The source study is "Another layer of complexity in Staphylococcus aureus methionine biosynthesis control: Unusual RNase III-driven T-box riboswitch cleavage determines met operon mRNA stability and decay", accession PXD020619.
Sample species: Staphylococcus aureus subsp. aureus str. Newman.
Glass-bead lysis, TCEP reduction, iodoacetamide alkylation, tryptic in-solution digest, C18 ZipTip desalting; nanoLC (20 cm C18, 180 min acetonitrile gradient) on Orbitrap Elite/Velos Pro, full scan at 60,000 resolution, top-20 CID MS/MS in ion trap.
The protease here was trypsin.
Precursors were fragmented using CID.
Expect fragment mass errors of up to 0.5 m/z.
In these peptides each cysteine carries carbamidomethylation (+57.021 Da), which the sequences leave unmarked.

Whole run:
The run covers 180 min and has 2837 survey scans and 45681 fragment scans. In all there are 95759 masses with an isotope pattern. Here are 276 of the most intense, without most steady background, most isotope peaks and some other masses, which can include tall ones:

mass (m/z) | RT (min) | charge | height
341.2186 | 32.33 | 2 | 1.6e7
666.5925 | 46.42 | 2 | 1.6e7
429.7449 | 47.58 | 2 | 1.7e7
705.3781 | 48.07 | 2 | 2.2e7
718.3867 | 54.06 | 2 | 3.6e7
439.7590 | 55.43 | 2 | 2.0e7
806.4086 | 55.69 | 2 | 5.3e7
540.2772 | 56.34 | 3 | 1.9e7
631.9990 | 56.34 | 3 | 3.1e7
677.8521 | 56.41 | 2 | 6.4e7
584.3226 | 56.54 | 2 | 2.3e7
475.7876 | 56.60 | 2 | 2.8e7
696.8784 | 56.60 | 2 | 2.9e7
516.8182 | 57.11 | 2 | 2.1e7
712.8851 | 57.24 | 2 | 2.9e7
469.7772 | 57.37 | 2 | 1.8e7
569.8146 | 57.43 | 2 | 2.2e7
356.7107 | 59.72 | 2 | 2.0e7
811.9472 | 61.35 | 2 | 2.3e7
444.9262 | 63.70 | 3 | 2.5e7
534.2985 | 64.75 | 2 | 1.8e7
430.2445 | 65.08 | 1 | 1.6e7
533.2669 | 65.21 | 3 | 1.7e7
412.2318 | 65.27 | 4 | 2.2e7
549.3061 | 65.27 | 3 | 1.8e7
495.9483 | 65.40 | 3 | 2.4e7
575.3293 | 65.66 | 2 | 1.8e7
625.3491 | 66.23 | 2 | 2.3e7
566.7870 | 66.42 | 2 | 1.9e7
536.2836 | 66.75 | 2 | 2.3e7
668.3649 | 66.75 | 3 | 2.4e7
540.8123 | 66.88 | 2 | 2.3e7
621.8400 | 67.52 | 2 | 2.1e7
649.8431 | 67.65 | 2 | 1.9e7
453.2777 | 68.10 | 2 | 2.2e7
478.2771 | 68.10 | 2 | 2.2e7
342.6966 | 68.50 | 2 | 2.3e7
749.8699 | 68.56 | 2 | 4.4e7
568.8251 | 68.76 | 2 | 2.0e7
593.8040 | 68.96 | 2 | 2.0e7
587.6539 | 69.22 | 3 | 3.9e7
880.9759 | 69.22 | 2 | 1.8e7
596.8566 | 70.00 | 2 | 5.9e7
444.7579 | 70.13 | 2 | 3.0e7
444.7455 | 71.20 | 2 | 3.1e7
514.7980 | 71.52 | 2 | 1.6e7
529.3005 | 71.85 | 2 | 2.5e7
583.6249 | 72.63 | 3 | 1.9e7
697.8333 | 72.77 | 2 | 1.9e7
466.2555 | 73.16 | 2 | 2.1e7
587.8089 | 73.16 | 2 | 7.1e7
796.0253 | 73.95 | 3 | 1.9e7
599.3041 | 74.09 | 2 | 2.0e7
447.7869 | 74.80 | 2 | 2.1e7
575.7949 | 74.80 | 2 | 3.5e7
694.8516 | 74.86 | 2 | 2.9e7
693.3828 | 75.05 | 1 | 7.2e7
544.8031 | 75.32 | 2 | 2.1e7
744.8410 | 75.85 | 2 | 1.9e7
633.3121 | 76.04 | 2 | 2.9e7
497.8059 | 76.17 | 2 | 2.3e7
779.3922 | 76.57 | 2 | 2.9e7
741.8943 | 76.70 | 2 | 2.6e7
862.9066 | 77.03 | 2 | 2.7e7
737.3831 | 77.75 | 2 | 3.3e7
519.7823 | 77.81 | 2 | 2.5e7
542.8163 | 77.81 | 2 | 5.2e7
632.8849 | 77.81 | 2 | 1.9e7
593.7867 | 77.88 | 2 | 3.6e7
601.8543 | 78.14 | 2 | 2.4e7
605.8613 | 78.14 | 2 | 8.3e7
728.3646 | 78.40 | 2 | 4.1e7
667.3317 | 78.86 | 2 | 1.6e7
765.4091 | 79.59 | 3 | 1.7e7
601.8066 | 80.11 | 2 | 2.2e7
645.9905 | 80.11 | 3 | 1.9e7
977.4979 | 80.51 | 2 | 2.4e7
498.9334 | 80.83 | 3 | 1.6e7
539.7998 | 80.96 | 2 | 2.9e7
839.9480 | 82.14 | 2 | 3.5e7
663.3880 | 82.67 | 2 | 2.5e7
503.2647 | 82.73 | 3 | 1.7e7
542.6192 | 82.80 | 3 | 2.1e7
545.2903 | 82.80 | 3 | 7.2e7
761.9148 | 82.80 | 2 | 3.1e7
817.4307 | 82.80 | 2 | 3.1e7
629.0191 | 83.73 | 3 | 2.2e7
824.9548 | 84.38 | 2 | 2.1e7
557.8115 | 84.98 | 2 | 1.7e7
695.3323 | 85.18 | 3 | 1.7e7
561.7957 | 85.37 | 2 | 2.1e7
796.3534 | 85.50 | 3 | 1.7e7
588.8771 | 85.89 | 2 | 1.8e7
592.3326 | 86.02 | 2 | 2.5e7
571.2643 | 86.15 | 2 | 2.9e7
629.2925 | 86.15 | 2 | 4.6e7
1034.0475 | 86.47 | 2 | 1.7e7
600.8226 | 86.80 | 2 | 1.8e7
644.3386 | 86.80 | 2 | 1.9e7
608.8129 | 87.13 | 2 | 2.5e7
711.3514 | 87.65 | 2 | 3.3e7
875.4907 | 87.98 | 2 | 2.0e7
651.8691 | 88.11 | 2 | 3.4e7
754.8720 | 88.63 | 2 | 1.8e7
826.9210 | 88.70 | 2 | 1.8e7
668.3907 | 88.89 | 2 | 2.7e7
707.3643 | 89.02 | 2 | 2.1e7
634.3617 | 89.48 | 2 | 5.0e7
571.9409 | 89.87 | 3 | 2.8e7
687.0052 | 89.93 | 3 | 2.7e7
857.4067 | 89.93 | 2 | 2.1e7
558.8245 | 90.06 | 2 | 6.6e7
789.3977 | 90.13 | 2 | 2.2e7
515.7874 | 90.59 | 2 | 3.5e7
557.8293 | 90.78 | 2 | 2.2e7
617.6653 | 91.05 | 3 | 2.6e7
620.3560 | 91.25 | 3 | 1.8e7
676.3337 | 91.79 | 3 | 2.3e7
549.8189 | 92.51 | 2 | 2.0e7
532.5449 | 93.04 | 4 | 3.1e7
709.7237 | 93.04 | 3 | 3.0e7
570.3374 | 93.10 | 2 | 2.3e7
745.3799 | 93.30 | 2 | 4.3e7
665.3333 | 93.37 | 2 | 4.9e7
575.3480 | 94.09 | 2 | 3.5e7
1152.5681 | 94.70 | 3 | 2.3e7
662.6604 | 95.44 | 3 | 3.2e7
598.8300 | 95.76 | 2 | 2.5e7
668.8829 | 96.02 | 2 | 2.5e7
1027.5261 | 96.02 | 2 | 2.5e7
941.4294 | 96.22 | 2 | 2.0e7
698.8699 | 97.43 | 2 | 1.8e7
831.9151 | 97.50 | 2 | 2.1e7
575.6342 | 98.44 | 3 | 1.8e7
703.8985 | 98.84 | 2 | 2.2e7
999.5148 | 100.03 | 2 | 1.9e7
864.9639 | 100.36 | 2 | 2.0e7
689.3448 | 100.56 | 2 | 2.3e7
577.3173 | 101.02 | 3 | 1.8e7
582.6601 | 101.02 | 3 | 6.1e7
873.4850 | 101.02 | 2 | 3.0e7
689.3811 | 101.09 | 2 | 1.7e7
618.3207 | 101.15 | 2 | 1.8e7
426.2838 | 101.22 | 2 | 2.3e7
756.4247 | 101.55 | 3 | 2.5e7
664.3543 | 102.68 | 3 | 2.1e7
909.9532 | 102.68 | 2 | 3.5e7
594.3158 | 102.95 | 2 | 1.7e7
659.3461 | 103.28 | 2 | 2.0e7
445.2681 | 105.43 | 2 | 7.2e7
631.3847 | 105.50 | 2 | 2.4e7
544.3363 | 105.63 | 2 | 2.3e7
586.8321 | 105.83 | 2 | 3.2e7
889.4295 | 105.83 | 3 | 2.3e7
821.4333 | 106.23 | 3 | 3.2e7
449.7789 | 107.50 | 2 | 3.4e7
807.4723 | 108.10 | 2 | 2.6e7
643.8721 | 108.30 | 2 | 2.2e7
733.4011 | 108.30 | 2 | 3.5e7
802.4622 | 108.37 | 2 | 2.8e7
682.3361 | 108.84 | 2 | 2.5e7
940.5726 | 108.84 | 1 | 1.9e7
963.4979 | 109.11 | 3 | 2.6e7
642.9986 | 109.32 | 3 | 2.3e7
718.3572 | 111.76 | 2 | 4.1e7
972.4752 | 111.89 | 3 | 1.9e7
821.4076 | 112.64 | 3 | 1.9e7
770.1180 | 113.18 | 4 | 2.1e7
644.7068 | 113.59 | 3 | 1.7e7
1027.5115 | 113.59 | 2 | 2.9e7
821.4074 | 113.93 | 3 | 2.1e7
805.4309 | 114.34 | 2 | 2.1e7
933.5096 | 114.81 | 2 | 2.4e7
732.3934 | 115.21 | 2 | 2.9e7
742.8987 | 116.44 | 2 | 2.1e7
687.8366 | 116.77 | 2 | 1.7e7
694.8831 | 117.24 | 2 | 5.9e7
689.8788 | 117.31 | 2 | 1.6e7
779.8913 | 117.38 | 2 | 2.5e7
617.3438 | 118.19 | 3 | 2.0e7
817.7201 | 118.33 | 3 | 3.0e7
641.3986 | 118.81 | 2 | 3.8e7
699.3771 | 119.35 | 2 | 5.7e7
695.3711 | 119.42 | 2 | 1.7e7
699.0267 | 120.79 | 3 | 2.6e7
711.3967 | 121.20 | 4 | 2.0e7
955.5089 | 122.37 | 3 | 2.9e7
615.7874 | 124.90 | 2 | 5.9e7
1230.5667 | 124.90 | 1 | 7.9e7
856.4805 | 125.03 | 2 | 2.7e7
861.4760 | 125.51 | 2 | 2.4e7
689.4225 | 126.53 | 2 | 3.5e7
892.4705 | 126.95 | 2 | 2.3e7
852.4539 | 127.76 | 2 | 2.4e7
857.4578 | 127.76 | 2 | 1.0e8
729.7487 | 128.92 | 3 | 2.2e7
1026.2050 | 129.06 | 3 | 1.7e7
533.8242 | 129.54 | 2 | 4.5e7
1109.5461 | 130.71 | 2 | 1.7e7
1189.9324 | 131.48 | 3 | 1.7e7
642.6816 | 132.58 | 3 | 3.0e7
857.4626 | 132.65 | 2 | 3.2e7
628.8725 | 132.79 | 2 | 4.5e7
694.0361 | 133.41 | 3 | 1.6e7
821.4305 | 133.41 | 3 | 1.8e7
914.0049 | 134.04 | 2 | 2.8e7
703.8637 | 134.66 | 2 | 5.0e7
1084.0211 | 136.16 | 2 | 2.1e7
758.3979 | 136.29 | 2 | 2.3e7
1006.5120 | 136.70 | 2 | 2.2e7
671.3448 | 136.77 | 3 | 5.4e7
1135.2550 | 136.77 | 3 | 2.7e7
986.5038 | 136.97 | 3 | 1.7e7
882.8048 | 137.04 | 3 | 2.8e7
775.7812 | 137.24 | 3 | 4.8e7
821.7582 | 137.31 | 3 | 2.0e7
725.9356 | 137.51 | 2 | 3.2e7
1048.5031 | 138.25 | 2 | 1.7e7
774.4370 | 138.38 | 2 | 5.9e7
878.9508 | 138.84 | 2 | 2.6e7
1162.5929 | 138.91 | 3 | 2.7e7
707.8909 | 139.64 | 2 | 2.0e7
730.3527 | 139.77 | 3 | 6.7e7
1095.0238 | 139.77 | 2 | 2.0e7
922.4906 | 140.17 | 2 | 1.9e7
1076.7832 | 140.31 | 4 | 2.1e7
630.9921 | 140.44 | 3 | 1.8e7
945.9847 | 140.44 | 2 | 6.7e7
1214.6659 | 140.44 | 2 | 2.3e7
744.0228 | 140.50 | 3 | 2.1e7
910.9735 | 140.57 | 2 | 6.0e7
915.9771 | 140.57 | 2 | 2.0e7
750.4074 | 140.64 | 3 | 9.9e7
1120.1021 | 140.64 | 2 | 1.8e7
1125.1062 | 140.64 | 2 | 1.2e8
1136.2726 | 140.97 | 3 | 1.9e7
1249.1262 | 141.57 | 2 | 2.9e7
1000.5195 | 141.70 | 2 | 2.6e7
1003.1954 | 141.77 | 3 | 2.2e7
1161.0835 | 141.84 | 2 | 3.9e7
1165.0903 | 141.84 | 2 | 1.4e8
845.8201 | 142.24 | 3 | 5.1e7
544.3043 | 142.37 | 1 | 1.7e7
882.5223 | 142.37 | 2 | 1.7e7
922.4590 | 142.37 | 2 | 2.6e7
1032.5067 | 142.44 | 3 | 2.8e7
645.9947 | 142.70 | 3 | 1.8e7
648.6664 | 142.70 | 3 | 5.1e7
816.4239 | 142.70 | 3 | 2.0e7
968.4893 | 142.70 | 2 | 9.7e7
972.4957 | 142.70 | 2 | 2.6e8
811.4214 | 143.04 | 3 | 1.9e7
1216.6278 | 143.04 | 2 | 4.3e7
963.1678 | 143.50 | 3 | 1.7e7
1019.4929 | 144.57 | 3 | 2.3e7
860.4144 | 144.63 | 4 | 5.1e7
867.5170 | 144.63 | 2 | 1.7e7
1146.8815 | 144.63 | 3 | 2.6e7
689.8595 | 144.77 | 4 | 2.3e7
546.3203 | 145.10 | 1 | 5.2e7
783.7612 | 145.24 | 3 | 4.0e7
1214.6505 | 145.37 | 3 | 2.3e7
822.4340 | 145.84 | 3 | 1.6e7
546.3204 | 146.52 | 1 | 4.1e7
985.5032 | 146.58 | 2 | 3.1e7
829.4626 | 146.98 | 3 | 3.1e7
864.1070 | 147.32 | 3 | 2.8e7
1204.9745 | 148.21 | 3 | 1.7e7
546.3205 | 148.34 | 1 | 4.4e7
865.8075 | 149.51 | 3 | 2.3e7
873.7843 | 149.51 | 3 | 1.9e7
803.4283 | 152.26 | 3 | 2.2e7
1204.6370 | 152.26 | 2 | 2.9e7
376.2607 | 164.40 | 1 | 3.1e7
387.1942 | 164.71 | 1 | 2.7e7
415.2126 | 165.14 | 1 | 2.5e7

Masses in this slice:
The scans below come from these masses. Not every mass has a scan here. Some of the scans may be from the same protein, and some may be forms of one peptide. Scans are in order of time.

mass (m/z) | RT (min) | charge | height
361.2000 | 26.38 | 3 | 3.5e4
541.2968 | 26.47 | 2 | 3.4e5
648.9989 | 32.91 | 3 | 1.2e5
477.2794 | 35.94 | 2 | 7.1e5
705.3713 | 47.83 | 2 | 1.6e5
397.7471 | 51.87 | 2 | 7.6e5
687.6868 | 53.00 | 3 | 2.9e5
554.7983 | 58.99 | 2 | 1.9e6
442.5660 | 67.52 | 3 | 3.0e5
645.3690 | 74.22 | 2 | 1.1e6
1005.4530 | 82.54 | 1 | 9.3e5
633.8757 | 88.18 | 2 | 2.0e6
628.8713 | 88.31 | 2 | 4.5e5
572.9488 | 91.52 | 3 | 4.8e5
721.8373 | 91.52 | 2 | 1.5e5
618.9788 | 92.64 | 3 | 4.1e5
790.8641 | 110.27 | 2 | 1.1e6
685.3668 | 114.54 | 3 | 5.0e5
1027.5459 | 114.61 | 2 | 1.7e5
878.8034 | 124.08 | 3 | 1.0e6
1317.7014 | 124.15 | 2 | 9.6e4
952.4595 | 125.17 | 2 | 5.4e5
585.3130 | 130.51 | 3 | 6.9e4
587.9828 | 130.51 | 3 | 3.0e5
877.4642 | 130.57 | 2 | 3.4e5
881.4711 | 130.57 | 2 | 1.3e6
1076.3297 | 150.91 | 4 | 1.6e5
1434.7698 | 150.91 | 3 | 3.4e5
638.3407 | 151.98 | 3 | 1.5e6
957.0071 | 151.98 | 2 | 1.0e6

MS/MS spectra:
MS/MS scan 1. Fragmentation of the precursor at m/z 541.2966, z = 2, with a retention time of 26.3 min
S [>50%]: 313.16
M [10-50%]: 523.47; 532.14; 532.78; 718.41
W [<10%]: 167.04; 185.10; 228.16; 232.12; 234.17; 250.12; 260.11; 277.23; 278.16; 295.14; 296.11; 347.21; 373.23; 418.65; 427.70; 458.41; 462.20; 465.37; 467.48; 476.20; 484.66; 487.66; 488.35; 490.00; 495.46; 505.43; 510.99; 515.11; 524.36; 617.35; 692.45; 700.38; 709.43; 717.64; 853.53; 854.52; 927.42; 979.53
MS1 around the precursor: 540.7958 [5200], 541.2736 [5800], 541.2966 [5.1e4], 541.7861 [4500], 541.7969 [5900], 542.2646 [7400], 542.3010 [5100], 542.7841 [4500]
Peptide: LNK[+8.0142]TEDFAK[+8.0142]
Confidence: near certain
Competing matches: none
Protein: Cytidylate kinase (cmk, A6QH26)
Assignments:
ion	m/z
prec-18(2+)	532.14
y6	718.41
y8(2+)	484.66
y7	854.52
b6	709.43
y7(2+)	427.70
y3	373.23

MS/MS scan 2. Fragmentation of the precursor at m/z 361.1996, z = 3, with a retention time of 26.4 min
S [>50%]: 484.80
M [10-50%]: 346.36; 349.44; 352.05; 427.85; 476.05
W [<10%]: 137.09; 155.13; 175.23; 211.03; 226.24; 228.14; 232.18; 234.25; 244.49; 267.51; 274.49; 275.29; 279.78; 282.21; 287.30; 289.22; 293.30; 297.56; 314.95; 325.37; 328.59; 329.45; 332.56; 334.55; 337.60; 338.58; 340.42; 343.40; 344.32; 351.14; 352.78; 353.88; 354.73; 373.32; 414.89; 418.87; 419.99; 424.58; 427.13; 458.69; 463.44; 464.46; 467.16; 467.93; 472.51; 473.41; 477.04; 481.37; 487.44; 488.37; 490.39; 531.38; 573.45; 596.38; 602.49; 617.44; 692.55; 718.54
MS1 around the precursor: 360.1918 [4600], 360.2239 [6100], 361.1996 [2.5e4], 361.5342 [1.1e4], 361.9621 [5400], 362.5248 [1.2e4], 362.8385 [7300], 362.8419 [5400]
The same neutral mass as scan 1, at another charge and at about the same time. The peaks in common include scan 1's y3, y6, y7(2+) and y8(2+).
Peptide: LNK[+8.0142]TEDFAK[+8.0142]
Confidence: near certain
Competing matches: none
Protein: Cytidylate kinase (cmk, A6QH26)
Assignments:
ion	m/z
y8(2+)	484.80
y7(2+)	427.85
y8-18(2+)	476.05
b6-18(2+) or b3-18	346.36
y4	488.37
y3	373.32
y6	718.54
b2	228.14
y2	226.24

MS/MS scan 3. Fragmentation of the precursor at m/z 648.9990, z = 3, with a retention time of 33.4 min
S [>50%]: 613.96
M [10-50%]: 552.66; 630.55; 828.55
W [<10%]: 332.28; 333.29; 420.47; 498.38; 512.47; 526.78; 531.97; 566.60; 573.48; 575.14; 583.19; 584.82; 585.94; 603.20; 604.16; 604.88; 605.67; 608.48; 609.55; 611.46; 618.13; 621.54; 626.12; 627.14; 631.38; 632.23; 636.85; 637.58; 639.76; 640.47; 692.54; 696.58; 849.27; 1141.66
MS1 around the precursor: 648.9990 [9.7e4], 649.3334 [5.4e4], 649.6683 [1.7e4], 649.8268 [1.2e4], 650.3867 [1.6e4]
Peptide: unassigned

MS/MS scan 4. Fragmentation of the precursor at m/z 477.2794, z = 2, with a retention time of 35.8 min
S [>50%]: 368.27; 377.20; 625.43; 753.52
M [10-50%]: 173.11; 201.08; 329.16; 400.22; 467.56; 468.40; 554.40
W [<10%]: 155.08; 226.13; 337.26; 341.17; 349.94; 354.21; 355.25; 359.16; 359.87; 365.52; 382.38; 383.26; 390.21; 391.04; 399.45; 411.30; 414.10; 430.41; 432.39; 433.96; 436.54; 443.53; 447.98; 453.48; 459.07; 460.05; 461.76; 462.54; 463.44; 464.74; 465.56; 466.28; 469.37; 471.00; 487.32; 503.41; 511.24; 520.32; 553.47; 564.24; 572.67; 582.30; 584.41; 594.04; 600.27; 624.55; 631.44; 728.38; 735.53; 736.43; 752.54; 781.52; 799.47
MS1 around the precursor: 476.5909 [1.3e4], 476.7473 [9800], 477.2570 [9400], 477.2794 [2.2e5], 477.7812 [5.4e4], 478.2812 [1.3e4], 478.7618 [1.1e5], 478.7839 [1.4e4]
Peptide: SIQASIQAK[+8.0142]
Confidence: near certain
Competing matches: none
Protein: 4-hydroxy-tetrahydrodipicolinate synthase (dapA, A6QGU6)
Assignments:
ion	m/z
y7(2+)	377.20
y7	753.52
y6	625.43
y7-18(2+)	368.27
prec-18(2+)	468.40
y5	554.40
a2	173.11
b2	201.08
b3	329.16
b4	400.22
y3	354.21
b6-18	582.30
y7-17	736.43
y2	226.13
b8	799.47
y8(2+)	433.96
b6	600.27
b7	728.38
y7-18	735.53
b4-18	382.38
y3 iso1	355.25
y1	155.08

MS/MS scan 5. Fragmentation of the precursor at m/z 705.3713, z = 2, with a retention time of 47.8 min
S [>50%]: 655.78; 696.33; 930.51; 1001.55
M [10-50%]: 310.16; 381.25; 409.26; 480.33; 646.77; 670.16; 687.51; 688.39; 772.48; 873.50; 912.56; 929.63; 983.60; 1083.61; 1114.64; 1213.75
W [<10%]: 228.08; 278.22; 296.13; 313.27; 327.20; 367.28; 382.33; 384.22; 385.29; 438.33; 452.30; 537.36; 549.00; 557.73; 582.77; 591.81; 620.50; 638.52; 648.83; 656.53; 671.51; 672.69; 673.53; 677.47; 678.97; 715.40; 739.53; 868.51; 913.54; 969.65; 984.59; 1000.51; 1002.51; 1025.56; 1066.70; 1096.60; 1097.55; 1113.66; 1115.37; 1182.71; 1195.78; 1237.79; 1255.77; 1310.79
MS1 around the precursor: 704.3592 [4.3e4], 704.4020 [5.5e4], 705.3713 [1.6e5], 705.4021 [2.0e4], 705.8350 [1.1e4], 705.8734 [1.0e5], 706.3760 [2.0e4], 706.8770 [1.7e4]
Peptide: VPVIAGTGTNDTEK[+8.0142]
Confidence: near certain
Competing matches: none
Protein: 4-hydroxy-tetrahydrodipicolinate synthase (dapA, A6QGU6)
Assignments:
ion	m/z
y9	930.51
y10	1001.55
y13(2+)	655.78
prec-18(2+)	696.33
y11	1114.64
y7	772.48
y8	873.50
b5	480.33
y12	1213.75
b4	409.26
y9-18	912.56
y10-18	983.60
y10 iso1	1002.51
b3	296.13
b7-18	620.50
b11	1025.56
y11-18	1096.60
b13	1255.77
b7	638.52
y6	715.40
y3	385.29
b6	537.36
y3-18	367.28
b8-18	677.47
b13-18	1237.79
b3-18	278.22
y13	1310.79
y12-18	1195.78

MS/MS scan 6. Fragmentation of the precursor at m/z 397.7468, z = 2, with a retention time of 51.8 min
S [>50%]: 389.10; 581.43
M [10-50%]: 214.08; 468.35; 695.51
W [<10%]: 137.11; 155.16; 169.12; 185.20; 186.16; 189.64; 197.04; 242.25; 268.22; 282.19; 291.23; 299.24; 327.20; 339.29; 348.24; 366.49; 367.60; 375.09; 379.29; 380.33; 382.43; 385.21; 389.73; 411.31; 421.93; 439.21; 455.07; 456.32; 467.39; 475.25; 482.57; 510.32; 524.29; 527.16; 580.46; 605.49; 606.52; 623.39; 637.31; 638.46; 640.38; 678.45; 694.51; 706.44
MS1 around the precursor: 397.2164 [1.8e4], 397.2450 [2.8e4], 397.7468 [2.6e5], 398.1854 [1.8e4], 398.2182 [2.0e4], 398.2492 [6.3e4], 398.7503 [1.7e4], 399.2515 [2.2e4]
Peptide: VNIEALK[+8.0142]
Confidence: toss-up
Competing matches: VNLEALK[+8.0142] - toss-up
The I/L forms fit the peaks equally well.
Protein: 4-hydroxy-tetrahydrodipicolinate synthase (dapA, A6QGU6)
Assignments (best match):
ion	m/z
y5	581.43
prec-18(2+)	389.10
y6	695.51
b2	214.08
y4	468.35
y3	339.29
b2-17	197.04
y6-17	678.45
b6-17	623.39
y1	155.16
b3	327.20
b4-17	439.21
b6	640.38
b5-17	510.32
y2	268.22
y1-18	137.11
b4	456.32

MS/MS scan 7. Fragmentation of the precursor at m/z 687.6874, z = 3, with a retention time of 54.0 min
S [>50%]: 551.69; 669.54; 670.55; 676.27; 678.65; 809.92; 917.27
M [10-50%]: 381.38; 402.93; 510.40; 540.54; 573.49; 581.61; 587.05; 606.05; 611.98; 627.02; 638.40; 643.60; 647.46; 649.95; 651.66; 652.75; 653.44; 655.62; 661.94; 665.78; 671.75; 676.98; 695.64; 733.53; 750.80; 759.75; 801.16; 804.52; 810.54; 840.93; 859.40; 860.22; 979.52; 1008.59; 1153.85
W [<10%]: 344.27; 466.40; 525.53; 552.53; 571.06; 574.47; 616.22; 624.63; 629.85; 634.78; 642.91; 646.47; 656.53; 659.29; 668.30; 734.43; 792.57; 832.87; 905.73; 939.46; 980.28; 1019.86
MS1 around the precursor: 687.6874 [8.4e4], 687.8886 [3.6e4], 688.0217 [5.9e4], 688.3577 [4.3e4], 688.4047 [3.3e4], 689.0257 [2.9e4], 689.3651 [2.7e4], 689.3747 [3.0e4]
Peptide: NNDVTQHVSYVASK[+8.0142]EPVR[+10.0083]
Confidence: near certain
Competing matches: none
Protein: Cytidylate kinase (cmk, A6QH26)
Assignments:
ion	m/z
y16(2+)	917.27
y14(2+)	809.92
y15(2+)	859.40
y17(3+)	649.95
y7	804.52
y16(3+)	611.98
y4	510.40
y6	733.53
y7(2+)	402.93
y3	381.38
y11(2+)	627.02
y13(2+)	759.75
y12(2+)	695.64
y14(3+)	540.54
b15(2+)	840.93
y10	1153.85
b3	344.27
y5	646.47
b7-17	792.57
y6 iso1	734.43

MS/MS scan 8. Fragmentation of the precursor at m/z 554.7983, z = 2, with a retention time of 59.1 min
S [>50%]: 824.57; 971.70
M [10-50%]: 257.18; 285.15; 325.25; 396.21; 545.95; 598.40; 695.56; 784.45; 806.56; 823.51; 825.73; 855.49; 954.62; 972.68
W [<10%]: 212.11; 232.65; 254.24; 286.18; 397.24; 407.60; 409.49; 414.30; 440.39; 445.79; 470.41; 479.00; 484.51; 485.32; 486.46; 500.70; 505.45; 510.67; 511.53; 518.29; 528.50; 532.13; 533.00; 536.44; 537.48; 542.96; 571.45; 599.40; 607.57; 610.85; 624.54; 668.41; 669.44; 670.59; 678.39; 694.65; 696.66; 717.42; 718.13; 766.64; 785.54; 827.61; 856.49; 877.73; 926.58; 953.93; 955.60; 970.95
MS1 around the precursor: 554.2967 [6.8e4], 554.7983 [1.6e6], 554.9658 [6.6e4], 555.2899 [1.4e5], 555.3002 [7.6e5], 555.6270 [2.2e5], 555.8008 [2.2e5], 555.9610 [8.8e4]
Peptide: HFEAIADAVK[+8.0142]
Confidence: near certain
Competing matches: none
Protein: 4-hydroxy-tetrahydrodipicolinate synthase (dapA, A6QGU6)
Assignments:
ion	m/z
y8	824.57
y9	971.70
b2	285.15
b7	784.45
prec-18(2+)	545.95
y7	695.56
b8	855.49
b9 or y9-17	954.62
b3-18	396.21
y8 iso1	825.73
a2	257.18
y9 iso1	972.68
y8-18	806.56
y3	325.25
b5	598.40
b8 iso1	856.49
b4	485.32
y6	624.54
b7 iso1	785.54
b3	414.30
b6	669.44
b5 iso1	599.40
y7 iso1	696.66
y4	440.39
b3-18 iso1	397.24
y2	254.24
a9	926.58

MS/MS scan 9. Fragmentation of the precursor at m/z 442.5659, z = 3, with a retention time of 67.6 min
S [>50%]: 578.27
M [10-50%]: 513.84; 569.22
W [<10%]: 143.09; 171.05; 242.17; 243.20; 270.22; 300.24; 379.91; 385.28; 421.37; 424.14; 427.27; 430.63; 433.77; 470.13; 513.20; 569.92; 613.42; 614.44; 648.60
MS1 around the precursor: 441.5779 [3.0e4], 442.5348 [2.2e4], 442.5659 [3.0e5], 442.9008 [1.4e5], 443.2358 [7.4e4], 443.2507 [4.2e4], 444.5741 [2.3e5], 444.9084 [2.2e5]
Peptide: GIESNFEDLK[+8.0142]R[+10.0083]
Confidence: likely
Competing matches: none
Protein: Cytidylate kinase (cmk, A6QH26), if the peptide is right
Assignments:
ion	m/z
y9(2+)	578.27
y8(2+)	513.84
y9-18(2+)	569.22
a2	143.09
b2	171.05
b5-18(2+)	242.17
b6	648.60

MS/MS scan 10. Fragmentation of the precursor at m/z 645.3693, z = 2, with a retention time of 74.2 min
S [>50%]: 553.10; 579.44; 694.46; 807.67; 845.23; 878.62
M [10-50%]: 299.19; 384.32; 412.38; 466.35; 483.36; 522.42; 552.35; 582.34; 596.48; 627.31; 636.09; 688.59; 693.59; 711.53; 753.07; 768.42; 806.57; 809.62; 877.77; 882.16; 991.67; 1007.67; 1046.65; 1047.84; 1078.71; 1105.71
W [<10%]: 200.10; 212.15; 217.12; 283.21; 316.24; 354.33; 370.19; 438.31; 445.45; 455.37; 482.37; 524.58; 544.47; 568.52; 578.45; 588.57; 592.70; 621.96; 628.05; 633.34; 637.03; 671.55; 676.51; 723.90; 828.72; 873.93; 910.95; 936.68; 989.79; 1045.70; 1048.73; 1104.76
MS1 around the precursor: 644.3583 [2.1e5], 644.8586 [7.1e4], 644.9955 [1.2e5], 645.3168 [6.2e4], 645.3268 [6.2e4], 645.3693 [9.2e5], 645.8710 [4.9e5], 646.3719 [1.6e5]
Peptide: AINIALDGPAAAGK[+8.0142]
Confidence: near certain
Competing matches: none
Protein: Cytidylate kinase (cmk, A6QH26)
Assignments:
ion	m/z
y9	807.67
y10	878.62
y7	579.44
y8	694.46
b7	711.53
prec-18(2+)	636.09
b5	483.36
b6	596.48
b12	1078.71
b11	1007.67
b4	412.38
b3	299.19
y6	522.42
y11	991.67
y12	1105.71
a4	384.32
b5-17	466.35
b8	768.42
b7-18	693.59
y3	283.21
b10	936.68
b6-18	578.45
y4	354.33
a5	455.37
y2	212.15
y8-18	676.51
a6	568.52

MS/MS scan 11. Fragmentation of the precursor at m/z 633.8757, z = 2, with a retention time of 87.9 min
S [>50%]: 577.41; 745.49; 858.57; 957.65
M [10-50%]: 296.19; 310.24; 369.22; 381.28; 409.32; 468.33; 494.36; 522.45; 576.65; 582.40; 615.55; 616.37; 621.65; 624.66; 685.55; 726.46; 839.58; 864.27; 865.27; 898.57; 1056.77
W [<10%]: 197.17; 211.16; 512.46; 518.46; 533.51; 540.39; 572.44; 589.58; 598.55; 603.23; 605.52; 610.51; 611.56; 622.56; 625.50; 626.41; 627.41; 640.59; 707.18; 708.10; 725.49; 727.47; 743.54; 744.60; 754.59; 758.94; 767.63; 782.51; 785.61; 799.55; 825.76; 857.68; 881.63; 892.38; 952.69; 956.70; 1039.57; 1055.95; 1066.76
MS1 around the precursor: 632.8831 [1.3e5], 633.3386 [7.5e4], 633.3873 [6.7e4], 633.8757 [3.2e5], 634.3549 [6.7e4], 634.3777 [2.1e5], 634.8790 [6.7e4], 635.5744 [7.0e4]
Peptide: LPVVLYNVPSR[+10.0083]
Confidence: near certain
Competing matches: none
Protein: 4-hydroxy-tetrahydrodipicolinate synthase (dapA, A6QGU6)
Assignments:
ion	m/z
y6	745.49
y7	858.57
y8	957.65
y10(2+)	577.41
y3	369.22
b4	409.32
y5	582.40
y9	1056.77
b5	522.45
b8	898.57
y4	468.33
a4	381.28
b6	685.55
b3	310.24
b7	799.55
b8-17	881.63
b7-17	782.51
y9-17	1039.57
b2	211.16

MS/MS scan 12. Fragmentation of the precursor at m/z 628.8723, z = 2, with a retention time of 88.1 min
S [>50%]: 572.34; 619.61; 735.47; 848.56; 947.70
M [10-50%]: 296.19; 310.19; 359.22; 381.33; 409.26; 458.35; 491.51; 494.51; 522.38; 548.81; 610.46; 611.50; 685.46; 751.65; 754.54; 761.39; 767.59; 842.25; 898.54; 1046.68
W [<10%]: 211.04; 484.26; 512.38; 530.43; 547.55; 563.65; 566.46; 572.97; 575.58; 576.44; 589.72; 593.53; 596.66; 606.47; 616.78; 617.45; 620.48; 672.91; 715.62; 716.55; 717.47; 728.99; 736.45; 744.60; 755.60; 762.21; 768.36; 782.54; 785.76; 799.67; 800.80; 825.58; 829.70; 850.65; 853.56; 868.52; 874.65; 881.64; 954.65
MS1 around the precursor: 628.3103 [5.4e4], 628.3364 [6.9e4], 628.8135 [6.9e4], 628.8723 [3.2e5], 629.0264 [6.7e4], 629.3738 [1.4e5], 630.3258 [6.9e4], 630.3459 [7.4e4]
Relative to scan 11, this peptide measures about 10.01 Da lighter. The peaks in common include that scan's b2, b3, b4, b5, b6 and b8. Moved by the same mass: scan 11's y3 to 359.22, y4 to 458.35, y5 to 572.34, y6 to 735.47, y7 to 848.56.
Peptide: LPVVLYNVPSR
Confidence: near certain
Competing matches: none
Protein: 4-hydroxy-tetrahydrodipicolinate synthase (dapA, A6QGU6)
Assignments:
ion	m/z
y6	735.47
y5	572.34
y7	848.56
prec-18(2+)	619.61
y8	947.70
b4	409.26
y3	359.22
y9	1046.68
b5	522.38
b8	898.54
y4	458.35
a4	381.33
b3	310.19
b6	685.46
b8-17	881.64
b2	211.04
b7-17	782.54
y6 iso1	736.45

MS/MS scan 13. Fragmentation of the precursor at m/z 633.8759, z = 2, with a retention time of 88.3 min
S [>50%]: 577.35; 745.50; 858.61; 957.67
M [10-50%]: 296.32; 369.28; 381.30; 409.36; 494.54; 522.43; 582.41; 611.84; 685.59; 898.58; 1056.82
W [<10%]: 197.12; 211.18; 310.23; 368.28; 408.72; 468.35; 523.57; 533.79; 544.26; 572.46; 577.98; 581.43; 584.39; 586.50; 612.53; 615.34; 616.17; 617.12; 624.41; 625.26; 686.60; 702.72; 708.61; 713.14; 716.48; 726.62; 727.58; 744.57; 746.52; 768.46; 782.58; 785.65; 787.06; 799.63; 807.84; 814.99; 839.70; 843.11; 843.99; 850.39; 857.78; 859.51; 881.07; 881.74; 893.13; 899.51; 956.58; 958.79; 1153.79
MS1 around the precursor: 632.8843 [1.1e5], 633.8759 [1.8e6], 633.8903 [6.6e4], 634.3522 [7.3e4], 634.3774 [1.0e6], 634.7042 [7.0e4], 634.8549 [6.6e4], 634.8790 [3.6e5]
Same precursor as scan 11 and at about the same time. Shared peaks include that scan's y3, y4, y5, y6, y7, y8, y9 and y10(2+).
Peptide: LPVVLYNVPSR[+10.0083]
Confidence: near certain
Competing matches: none
Protein: 4-hydroxy-tetrahydrodipicolinate synthase (dapA, A6QGU6)
Assignments:
ion	m/z
y6	745.50
y7	858.61
y10(2+)	577.35
y8	957.67
y5	582.41
y3	369.28
b4	409.36
b5	522.43
y9	1056.82
b8	898.58
a4	381.30
a5	494.54
b6	685.59
b3	310.23
y4	468.35
b2	211.18
b7	799.63
y10	1153.79
y6 iso1	746.52
b7-17	782.58
b8 iso1	899.51
b6 iso1	686.60
y7 iso1	859.51
b5 iso1	523.57
y8 iso1	958.79

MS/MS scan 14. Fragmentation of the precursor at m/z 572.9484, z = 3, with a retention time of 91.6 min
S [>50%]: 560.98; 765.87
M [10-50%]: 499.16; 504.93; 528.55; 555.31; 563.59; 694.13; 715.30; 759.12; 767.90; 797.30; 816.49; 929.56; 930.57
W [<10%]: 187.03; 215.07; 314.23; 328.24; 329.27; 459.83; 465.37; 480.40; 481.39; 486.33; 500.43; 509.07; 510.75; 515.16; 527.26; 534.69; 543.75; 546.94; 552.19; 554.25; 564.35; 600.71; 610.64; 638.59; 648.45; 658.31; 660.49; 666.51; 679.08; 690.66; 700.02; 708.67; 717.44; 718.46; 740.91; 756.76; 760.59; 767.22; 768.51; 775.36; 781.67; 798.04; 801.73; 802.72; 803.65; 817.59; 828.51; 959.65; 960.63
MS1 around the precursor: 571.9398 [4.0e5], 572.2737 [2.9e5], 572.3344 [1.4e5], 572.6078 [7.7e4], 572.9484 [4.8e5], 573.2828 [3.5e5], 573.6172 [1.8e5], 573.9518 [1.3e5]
Peptide: DATNDFEYLEEVK[+8.0142]K[+8.0142]
Confidence: near certain
Competing matches: none
Protein: 4-hydroxy-tetrahydrodipicolinate synthase (dapA, A6QGU6)
Assignments:
ion	m/z
y12(2+)	765.87
y11(2+)	715.30
b5-18	499.16
y10(2+)	658.31
b2	187.03
y5	648.45

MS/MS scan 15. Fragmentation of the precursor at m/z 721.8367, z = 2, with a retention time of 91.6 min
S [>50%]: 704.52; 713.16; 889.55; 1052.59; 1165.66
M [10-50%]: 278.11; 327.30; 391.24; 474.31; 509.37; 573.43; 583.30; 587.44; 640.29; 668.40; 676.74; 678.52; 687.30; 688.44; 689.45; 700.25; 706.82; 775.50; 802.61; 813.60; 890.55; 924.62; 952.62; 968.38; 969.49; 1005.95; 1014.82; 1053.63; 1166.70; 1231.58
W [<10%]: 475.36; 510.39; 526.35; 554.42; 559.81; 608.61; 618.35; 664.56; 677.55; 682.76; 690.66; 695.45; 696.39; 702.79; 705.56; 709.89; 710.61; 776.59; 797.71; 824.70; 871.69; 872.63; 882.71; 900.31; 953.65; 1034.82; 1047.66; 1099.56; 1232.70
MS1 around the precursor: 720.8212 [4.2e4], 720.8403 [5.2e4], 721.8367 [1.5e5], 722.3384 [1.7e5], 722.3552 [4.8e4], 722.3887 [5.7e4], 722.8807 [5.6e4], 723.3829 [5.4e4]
Peptide: YNLYNSDVFDGK[+8.0142]
Confidence: near certain
Competing matches: none
Protein: Enterotoxin type A (sea, A0A0H3KHN8) (or a close relative)
Assignments:
ion	m/z
y9	1052.59
y8	889.55
prec-18(2+)	713.16
y10	1165.66
y7	775.50
y9 iso1	1053.63
b2	278.11
b3	391.24
y8 iso1	890.55
y10 iso1	1166.70
y4	474.31
y6	688.44
y10(2+)	583.30
b8	969.49
y5	573.43
y3	327.30
b5	668.40
b10	1231.58
a4	526.35
b4	554.42
y7 iso1	776.59
b9-17	1099.56
b10 iso1	1232.70
y4 iso1	475.36

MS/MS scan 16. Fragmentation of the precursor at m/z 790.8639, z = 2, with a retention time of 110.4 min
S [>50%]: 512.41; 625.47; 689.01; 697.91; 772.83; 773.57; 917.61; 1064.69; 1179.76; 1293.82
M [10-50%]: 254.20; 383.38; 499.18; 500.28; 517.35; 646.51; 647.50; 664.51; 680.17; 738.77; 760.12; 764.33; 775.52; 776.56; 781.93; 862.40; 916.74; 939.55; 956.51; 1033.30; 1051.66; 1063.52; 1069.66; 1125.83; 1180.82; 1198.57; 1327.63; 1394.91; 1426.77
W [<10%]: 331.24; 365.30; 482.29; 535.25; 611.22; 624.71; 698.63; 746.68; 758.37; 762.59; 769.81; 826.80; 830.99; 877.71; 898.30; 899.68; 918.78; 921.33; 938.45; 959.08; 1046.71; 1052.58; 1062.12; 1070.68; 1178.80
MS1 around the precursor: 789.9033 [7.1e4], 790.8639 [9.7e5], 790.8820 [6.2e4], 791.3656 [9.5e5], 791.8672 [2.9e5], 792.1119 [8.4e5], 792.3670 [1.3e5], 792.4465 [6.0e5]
Relative to scan 14, this peptide measures about 136.11 Da lighter. Shifted by that mass, divided by the ion's charge: that scan's y5 to 512.41 (y4 here), y11(2+) to 647.50 (y10(2+) here), y12(2+) to 697.91 (y11(2+) here).
Peptide: DATNDFEYLEEVK[+8.0142]
Confidence: near certain
Competing matches: none
Protein: 4-hydroxy-tetrahydrodipicolinate synthase (dapA, A6QGU6)
Assignments:
ion	m/z
y7	917.61
y11(2+)	697.91
y8	1064.69
y11-18(2+)	689.01
y4	512.41
y5	625.47
y10	1293.82
y9	1179.76
b9	1069.66
y10(2+)	647.50
b12	1426.77
b9-18	1051.66
b5	517.35
y3	383.38
b11	1327.63
b8	956.51
prec-18(2+)	781.93
b6	664.51
b5-17	500.28
b7-18	775.52
y11	1394.91
b10	1198.57
y9 iso1	1180.82
b5-18	499.18
b8-17	939.55
y2	254.20
y8-18	1046.71
b9 iso1	1070.68
b8-18	938.45
y7 iso1	918.78
y3-18	365.30
y7-18	899.68

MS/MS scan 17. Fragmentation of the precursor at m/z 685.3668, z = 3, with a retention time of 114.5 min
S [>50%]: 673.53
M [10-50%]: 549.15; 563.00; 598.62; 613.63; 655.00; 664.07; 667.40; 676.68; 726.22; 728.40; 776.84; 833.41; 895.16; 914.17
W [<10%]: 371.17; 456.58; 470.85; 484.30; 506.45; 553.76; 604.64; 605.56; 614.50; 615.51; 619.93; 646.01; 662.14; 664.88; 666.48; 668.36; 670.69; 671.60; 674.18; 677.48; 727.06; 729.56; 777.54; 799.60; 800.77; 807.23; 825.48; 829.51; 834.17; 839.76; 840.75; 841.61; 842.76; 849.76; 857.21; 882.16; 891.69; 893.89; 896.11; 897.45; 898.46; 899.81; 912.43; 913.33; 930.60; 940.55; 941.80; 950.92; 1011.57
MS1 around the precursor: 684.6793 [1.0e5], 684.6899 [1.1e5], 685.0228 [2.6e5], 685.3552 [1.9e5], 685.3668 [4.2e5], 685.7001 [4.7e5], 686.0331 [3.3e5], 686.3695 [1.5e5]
Peptide: THLFEGVGVALTTPFTNNK[+8.0142]
Confidence: near certain
Competing matches: none
Protein: 4-hydroxy-tetrahydrodipicolinate synthase (dapA, A6QGU6)
Assignments:
ion	m/z
y6	728.40
b15-18(2+)	776.84
b13-18(2+)	655.00
y13-18(2+)	676.68
b13(2+)	664.07
b6-18	667.40
b12(2+)	613.63
y11-18(2+)	598.62
b11(2+)	563.00
y10-18(2+)	549.15
b10(2+)	506.45
y8	930.60
y7	829.51
b9	940.55
y4	484.30
b6-18 iso1	668.36
b10	1011.57
y6 iso1	729.56

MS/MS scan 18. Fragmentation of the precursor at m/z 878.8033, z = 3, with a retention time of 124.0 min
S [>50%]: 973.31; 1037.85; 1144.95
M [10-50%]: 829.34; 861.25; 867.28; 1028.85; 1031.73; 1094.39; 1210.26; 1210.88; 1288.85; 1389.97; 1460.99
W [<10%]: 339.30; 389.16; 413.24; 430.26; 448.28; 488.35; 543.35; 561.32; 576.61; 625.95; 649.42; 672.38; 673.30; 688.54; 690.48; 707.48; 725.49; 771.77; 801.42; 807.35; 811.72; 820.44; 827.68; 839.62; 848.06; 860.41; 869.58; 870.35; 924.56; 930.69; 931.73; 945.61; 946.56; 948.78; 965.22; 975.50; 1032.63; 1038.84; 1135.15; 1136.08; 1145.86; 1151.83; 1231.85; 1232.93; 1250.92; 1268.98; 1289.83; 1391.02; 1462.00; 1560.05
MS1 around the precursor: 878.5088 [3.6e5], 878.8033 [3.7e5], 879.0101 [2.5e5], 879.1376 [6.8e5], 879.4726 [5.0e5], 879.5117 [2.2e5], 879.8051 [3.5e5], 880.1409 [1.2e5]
Peptide: TNMTIEPETVEILSQHPYIVALK[+8.0142]
Confidence: near certain
Competing matches: none
Protein: 4-hydroxy-tetrahydrodipicolinate synthase (dapA, A6QGU6)
Assignments:
ion	m/z
y18(2+)	1037.85
y17(2+)	973.31
y20(2+)	1144.95
y19(2+)	1094.39
y21(2+)	1210.26
y18-18(2+)	1028.85
y12	1389.97
y12 iso1	1391.02
b6-18	672.38
b6	690.48
b5	561.32
b5-18	543.35
b4-18	430.26
b4	448.28
y3	339.30
y16(2+)	924.56

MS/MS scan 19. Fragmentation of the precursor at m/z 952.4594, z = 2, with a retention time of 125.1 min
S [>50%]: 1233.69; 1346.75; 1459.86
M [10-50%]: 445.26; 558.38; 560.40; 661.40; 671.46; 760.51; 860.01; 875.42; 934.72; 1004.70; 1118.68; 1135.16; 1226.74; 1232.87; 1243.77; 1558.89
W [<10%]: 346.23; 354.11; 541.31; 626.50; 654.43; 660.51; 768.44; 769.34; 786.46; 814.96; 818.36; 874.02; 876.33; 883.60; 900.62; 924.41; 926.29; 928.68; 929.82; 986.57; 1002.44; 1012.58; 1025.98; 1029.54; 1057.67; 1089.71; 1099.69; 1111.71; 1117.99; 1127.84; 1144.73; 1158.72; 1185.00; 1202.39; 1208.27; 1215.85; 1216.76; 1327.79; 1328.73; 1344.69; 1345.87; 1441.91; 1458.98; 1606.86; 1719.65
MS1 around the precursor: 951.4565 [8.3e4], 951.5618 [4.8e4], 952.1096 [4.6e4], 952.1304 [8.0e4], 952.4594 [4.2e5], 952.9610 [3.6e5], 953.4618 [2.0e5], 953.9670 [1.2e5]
Peptide: GQCVILDNEDVTDFLR[+10.0083]
Confidence: near certain
Competing matches: none
Protein: Cytidylate kinase (cmk, A6QH26)
Assignments:
ion	m/z
y11	1346.75
y10	1233.69
y12	1459.86
y9	1118.68
y5	661.40
y7	875.42
b6	671.46
y14(2+)	860.01
y8	1004.70
b5	558.38
y4	560.40
y6	760.51
y13	1558.89
b11	1243.77
b11-17	1226.74
b4	445.26
b9	1029.54
b7	786.46
b6-17	654.43
b12-17	1327.79
b9-17	1012.58
b5-17	541.31
b12	1344.69
b12 iso1	1345.87
b7-18	768.44
y7 iso1	876.33
b8-17	883.60
b14	1606.86
b3	346.23
b8	900.62
b10	1144.73
y10-17	1216.76
y8-18	986.57

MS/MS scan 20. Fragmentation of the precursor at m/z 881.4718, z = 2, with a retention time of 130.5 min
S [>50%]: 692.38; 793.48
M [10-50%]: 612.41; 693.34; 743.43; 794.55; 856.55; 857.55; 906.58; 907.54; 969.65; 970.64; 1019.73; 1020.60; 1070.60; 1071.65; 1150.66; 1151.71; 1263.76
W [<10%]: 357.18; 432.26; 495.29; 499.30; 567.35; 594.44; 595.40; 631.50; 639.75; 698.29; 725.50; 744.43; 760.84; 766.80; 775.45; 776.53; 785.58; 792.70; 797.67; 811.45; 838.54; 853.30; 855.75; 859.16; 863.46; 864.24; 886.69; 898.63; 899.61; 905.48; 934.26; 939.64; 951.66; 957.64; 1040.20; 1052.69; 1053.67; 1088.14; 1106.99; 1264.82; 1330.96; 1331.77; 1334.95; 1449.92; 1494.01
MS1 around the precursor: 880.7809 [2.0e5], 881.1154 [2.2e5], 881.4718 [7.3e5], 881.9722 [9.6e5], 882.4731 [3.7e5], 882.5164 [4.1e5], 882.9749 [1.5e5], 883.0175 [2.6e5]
Peptide: ALGADAIMLITPYYNK[+8.0142]
Confidence: near certain
Competing matches: none
Protein: 4-hydroxy-tetrahydrodipicolinate synthase (dapA, A6QGU6)
Assignments:
ion	m/z
y6	793.48
y5	692.38
y9	1150.66
y7	906.58
b10	969.65
b9	856.55
b11	1070.60
y9 iso1	1151.71
y8	1019.73
b8	743.43
y6 iso1	794.55
y5 iso1	693.34
y8 iso1	1020.60
b11 iso1	1071.65
b7	612.41
y10	1263.76
y7 iso1	907.54
b9 iso1	857.55
b10 iso1	970.64
b11-18	1052.69
b9-18	838.54
b6	499.30
y6-17	776.53
b11-18 iso1	1053.67
b10-18	951.66
b8 iso1	744.43
y3	432.26
y6-18	775.45
b7-18	594.44
y10 iso1	1264.82
y12	1449.92

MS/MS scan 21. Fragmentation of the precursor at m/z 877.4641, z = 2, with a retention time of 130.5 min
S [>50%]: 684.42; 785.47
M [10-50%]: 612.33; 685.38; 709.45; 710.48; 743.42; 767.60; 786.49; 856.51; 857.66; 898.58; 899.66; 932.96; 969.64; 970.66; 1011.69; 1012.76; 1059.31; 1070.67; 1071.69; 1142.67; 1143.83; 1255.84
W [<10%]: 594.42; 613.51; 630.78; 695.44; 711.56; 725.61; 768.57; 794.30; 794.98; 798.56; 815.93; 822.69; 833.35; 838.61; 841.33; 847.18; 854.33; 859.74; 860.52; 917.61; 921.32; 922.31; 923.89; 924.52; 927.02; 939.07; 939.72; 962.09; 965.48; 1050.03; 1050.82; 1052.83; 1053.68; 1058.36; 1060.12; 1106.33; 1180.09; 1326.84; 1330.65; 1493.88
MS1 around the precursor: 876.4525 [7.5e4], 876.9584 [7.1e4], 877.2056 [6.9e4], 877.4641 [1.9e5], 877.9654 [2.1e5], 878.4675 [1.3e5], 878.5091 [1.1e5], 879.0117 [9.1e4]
Compared with scan 20, the neutral mass is about 8.02 Da lighter. Shared peaks include scan 20's b7, b8, b9, b10 and b11. Shifted by that mass: scan 20's y5 to 684.42, y6 to 785.47, y7 to 898.58, y8 to 1011.69, y9 to 1142.67.
Peptide: ALGADAIMLITPYYNK
Confidence: near certain
Competing matches: none
Protein: 4-hydroxy-tetrahydrodipicolinate synthase (dapA, A6QGU6)
Assignments:
ion	m/z
y6	785.47
y5	684.42
b10	969.64
y9	1142.67
b11	1070.67
b9	856.51
y7	898.58
y6 iso1	786.49
y8	1011.69
y9 iso1	1143.83
b10 iso1	970.66
y8 iso1	1012.76
y7 iso1	899.66
y5 iso1	685.38
b8	743.42
b7	612.33
b9 iso1	857.66
y10	1255.84
b11 iso1	1071.69
b9-18	838.61
b13	1330.65
b7 iso1	613.51
b14	1493.88
b7-18	594.42
y11	1326.84

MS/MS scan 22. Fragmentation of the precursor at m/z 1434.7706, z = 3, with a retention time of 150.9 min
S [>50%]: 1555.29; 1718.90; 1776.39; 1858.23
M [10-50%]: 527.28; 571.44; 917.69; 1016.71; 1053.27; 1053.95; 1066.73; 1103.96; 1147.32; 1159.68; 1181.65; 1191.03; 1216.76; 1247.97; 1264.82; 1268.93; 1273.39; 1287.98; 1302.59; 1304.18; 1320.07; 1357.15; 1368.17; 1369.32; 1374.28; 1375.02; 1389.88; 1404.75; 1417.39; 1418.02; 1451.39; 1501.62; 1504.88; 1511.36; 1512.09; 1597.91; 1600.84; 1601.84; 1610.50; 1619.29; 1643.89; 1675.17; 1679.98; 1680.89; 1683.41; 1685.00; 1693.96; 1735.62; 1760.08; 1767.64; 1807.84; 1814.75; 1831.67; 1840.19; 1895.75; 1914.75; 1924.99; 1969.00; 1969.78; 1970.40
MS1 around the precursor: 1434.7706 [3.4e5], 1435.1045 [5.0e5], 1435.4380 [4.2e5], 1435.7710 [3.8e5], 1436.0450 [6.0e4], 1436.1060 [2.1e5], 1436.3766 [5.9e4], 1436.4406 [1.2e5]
Peptide: EFQALYDAQQSGLDIQDQFK[+8.0142]PIGTLLSALSVDINPIPIK[+8.0142]
Confidence: near certain
Competing matches: none
Protein: 4-hydroxy-tetrahydrodipicolinate synthase (dapA, A6QGU6)
Assignments:
ion	m/z
y29(2+)	1555.29
y32(2+)	1718.90
y33(2+)	1776.39
y30(2+)	1619.29
y28(2+)	1511.36
y9	1016.71
y8	917.69
y13	1375.02
y22(2+)	1191.03
y20(2+)	1053.27
y10	1103.96
b30(2+)	1643.89
y12	1287.98
y11	1216.76
b9	1066.73
b15	1679.98
b16 or b33(2+)	1807.84
y31(2+)	1683.41
b15 iso1	1680.89
b5-18	571.44

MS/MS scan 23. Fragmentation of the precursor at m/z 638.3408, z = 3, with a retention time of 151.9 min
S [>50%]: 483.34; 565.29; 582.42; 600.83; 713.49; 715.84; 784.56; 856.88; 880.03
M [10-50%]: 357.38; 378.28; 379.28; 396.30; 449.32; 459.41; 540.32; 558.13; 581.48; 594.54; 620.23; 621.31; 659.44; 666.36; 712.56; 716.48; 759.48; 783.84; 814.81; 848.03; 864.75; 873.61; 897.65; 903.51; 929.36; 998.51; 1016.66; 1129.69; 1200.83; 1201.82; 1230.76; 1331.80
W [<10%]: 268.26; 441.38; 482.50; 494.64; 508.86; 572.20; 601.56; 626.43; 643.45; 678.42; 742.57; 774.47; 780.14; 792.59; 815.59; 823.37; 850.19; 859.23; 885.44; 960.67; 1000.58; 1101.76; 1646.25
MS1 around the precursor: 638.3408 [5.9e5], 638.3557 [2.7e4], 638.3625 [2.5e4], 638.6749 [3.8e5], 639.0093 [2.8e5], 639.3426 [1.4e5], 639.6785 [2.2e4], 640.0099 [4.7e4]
Peptide: SIEEVTDEILAMVSQIK[+8.0142]
Confidence: near certain
Competing matches: none
Protein: Cytidylate kinase (cmk, A6QH26)
Assignments:
ion	m/z
y7	784.56
y4	483.34
y6	713.49
y15(2+)	856.88
b13(2+)	715.84
b16(2+)	880.03
y5	582.42
b10(2+)	565.29
b11(2+)	600.83
b11	1200.83
y3	396.30
b9	1016.66
b14(2+)	759.48
b12(2+)	666.36
b12	1331.80
b8	903.51
y8	897.65
b9-18	998.51
y8(2+)	449.32
b10	1129.69
y15-18(2+)	848.03
b5-18	540.32
b4	459.41
y3-18	378.28
y6(2+)	357.38
b6	659.44
b11 iso1	1201.82
b8-18	885.44
y12(2+)	678.42
y2	268.26
b4-18	441.38
b15(2+)	823.37
b9(2+)	508.86
b7	774.47
y14(2+)	792.59

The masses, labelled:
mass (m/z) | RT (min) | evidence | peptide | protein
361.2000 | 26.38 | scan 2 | LNK[+8.0142]TEDFAK[+8.0142] | cmk
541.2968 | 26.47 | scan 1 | LNK[+8.0142]TEDFAK[+8.0142] | cmk
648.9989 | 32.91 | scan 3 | not assigned | -
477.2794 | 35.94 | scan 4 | SIQASIQAK[+8.0142] | dapA
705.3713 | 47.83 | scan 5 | VPVIAGTGTNDTEK[+8.0142] | dapA
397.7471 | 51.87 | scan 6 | VNIEALK[+8.0142] (I or L uncertain) | dapA
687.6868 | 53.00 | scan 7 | NNDVTQHVSYVASK[+8.0142]EPVR[+10.0083] | cmk
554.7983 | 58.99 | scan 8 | HFEAIADAVK[+8.0142] | dapA
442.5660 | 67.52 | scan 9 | GIESNFEDLK[+8.0142]R[+10.0083] (uncertain) | cmk, if the peptide is right
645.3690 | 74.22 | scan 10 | AINIALDGPAAAGK[+8.0142] | cmk
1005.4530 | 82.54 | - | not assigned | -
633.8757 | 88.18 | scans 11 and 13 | LPVVLYNVPSR[+10.0083] | dapA
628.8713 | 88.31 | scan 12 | LPVVLYNVPSR | dapA
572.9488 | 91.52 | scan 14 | DATNDFEYLEEVK[+8.0142]K[+8.0142] | dapA
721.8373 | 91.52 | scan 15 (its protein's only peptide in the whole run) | YNLYNSDVFDGK[+8.0142] | sea (or a close relative) (rests on one peptide)
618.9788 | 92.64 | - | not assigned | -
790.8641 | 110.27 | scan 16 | DATNDFEYLEEVK[+8.0142] | dapA
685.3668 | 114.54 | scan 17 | THLFEGVGVALTTPFTNNK[+8.0142] | dapA
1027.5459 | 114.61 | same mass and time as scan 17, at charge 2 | THLFEGVGVALTTPFTNNK[+8.0142] | dapA
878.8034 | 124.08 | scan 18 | TNMTIEPETVEILSQHPYIVALK[+8.0142] | dapA
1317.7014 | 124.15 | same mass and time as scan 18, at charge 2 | TNMTIEPETVEILSQHPYIVALK[+8.0142] | dapA
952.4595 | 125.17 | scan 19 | GQCVILDNEDVTDFLR[+10.0083] | cmk
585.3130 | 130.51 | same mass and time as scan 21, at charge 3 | ALGADAIMLITPYYNK | dapA
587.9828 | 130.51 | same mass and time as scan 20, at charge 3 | ALGADAIMLITPYYNK[+8.0142] | dapA
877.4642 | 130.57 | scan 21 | ALGADAIMLITPYYNK | dapA
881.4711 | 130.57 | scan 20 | ALGADAIMLITPYYNK[+8.0142] | dapA
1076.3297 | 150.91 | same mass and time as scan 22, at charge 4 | EFQALYDAQQSGLDIQDQFK[+8.0142]PIGTLLSALSVDINPIPIK[+8.0142] | dapA
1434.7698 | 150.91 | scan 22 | EFQALYDAQQSGLDIQDQFK[+8.0142]PIGTLLSALSVDINPIPIK[+8.0142] | dapA
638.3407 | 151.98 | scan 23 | SIEEVTDEILAMVSQIK[+8.0142] | cmk
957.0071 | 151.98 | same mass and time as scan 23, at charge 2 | SIEEVTDEILAMVSQIK[+8.0142] | cmk

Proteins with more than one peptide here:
- Scans 1, 2, 7, 10, 19 and 23: 5 peptides of Cytidylate kinase (cmk, A6QH26). These scans cover residues 3-16, 48-56, 72-105 and 203-219 of its 219 residues. Scan 9 may belong here too.
- Scans 4, 5, 6, 8, 11, 12, 13, 14, 16, 17, 18, 20, 21 and 22: 11 peptides of 4-hydroxy-tetrahydrodipicolinate synthase (dapA, A6QGU6). These scans cover residues 2-27, 73-111, 120-177 and 216-254 of its 295 residues.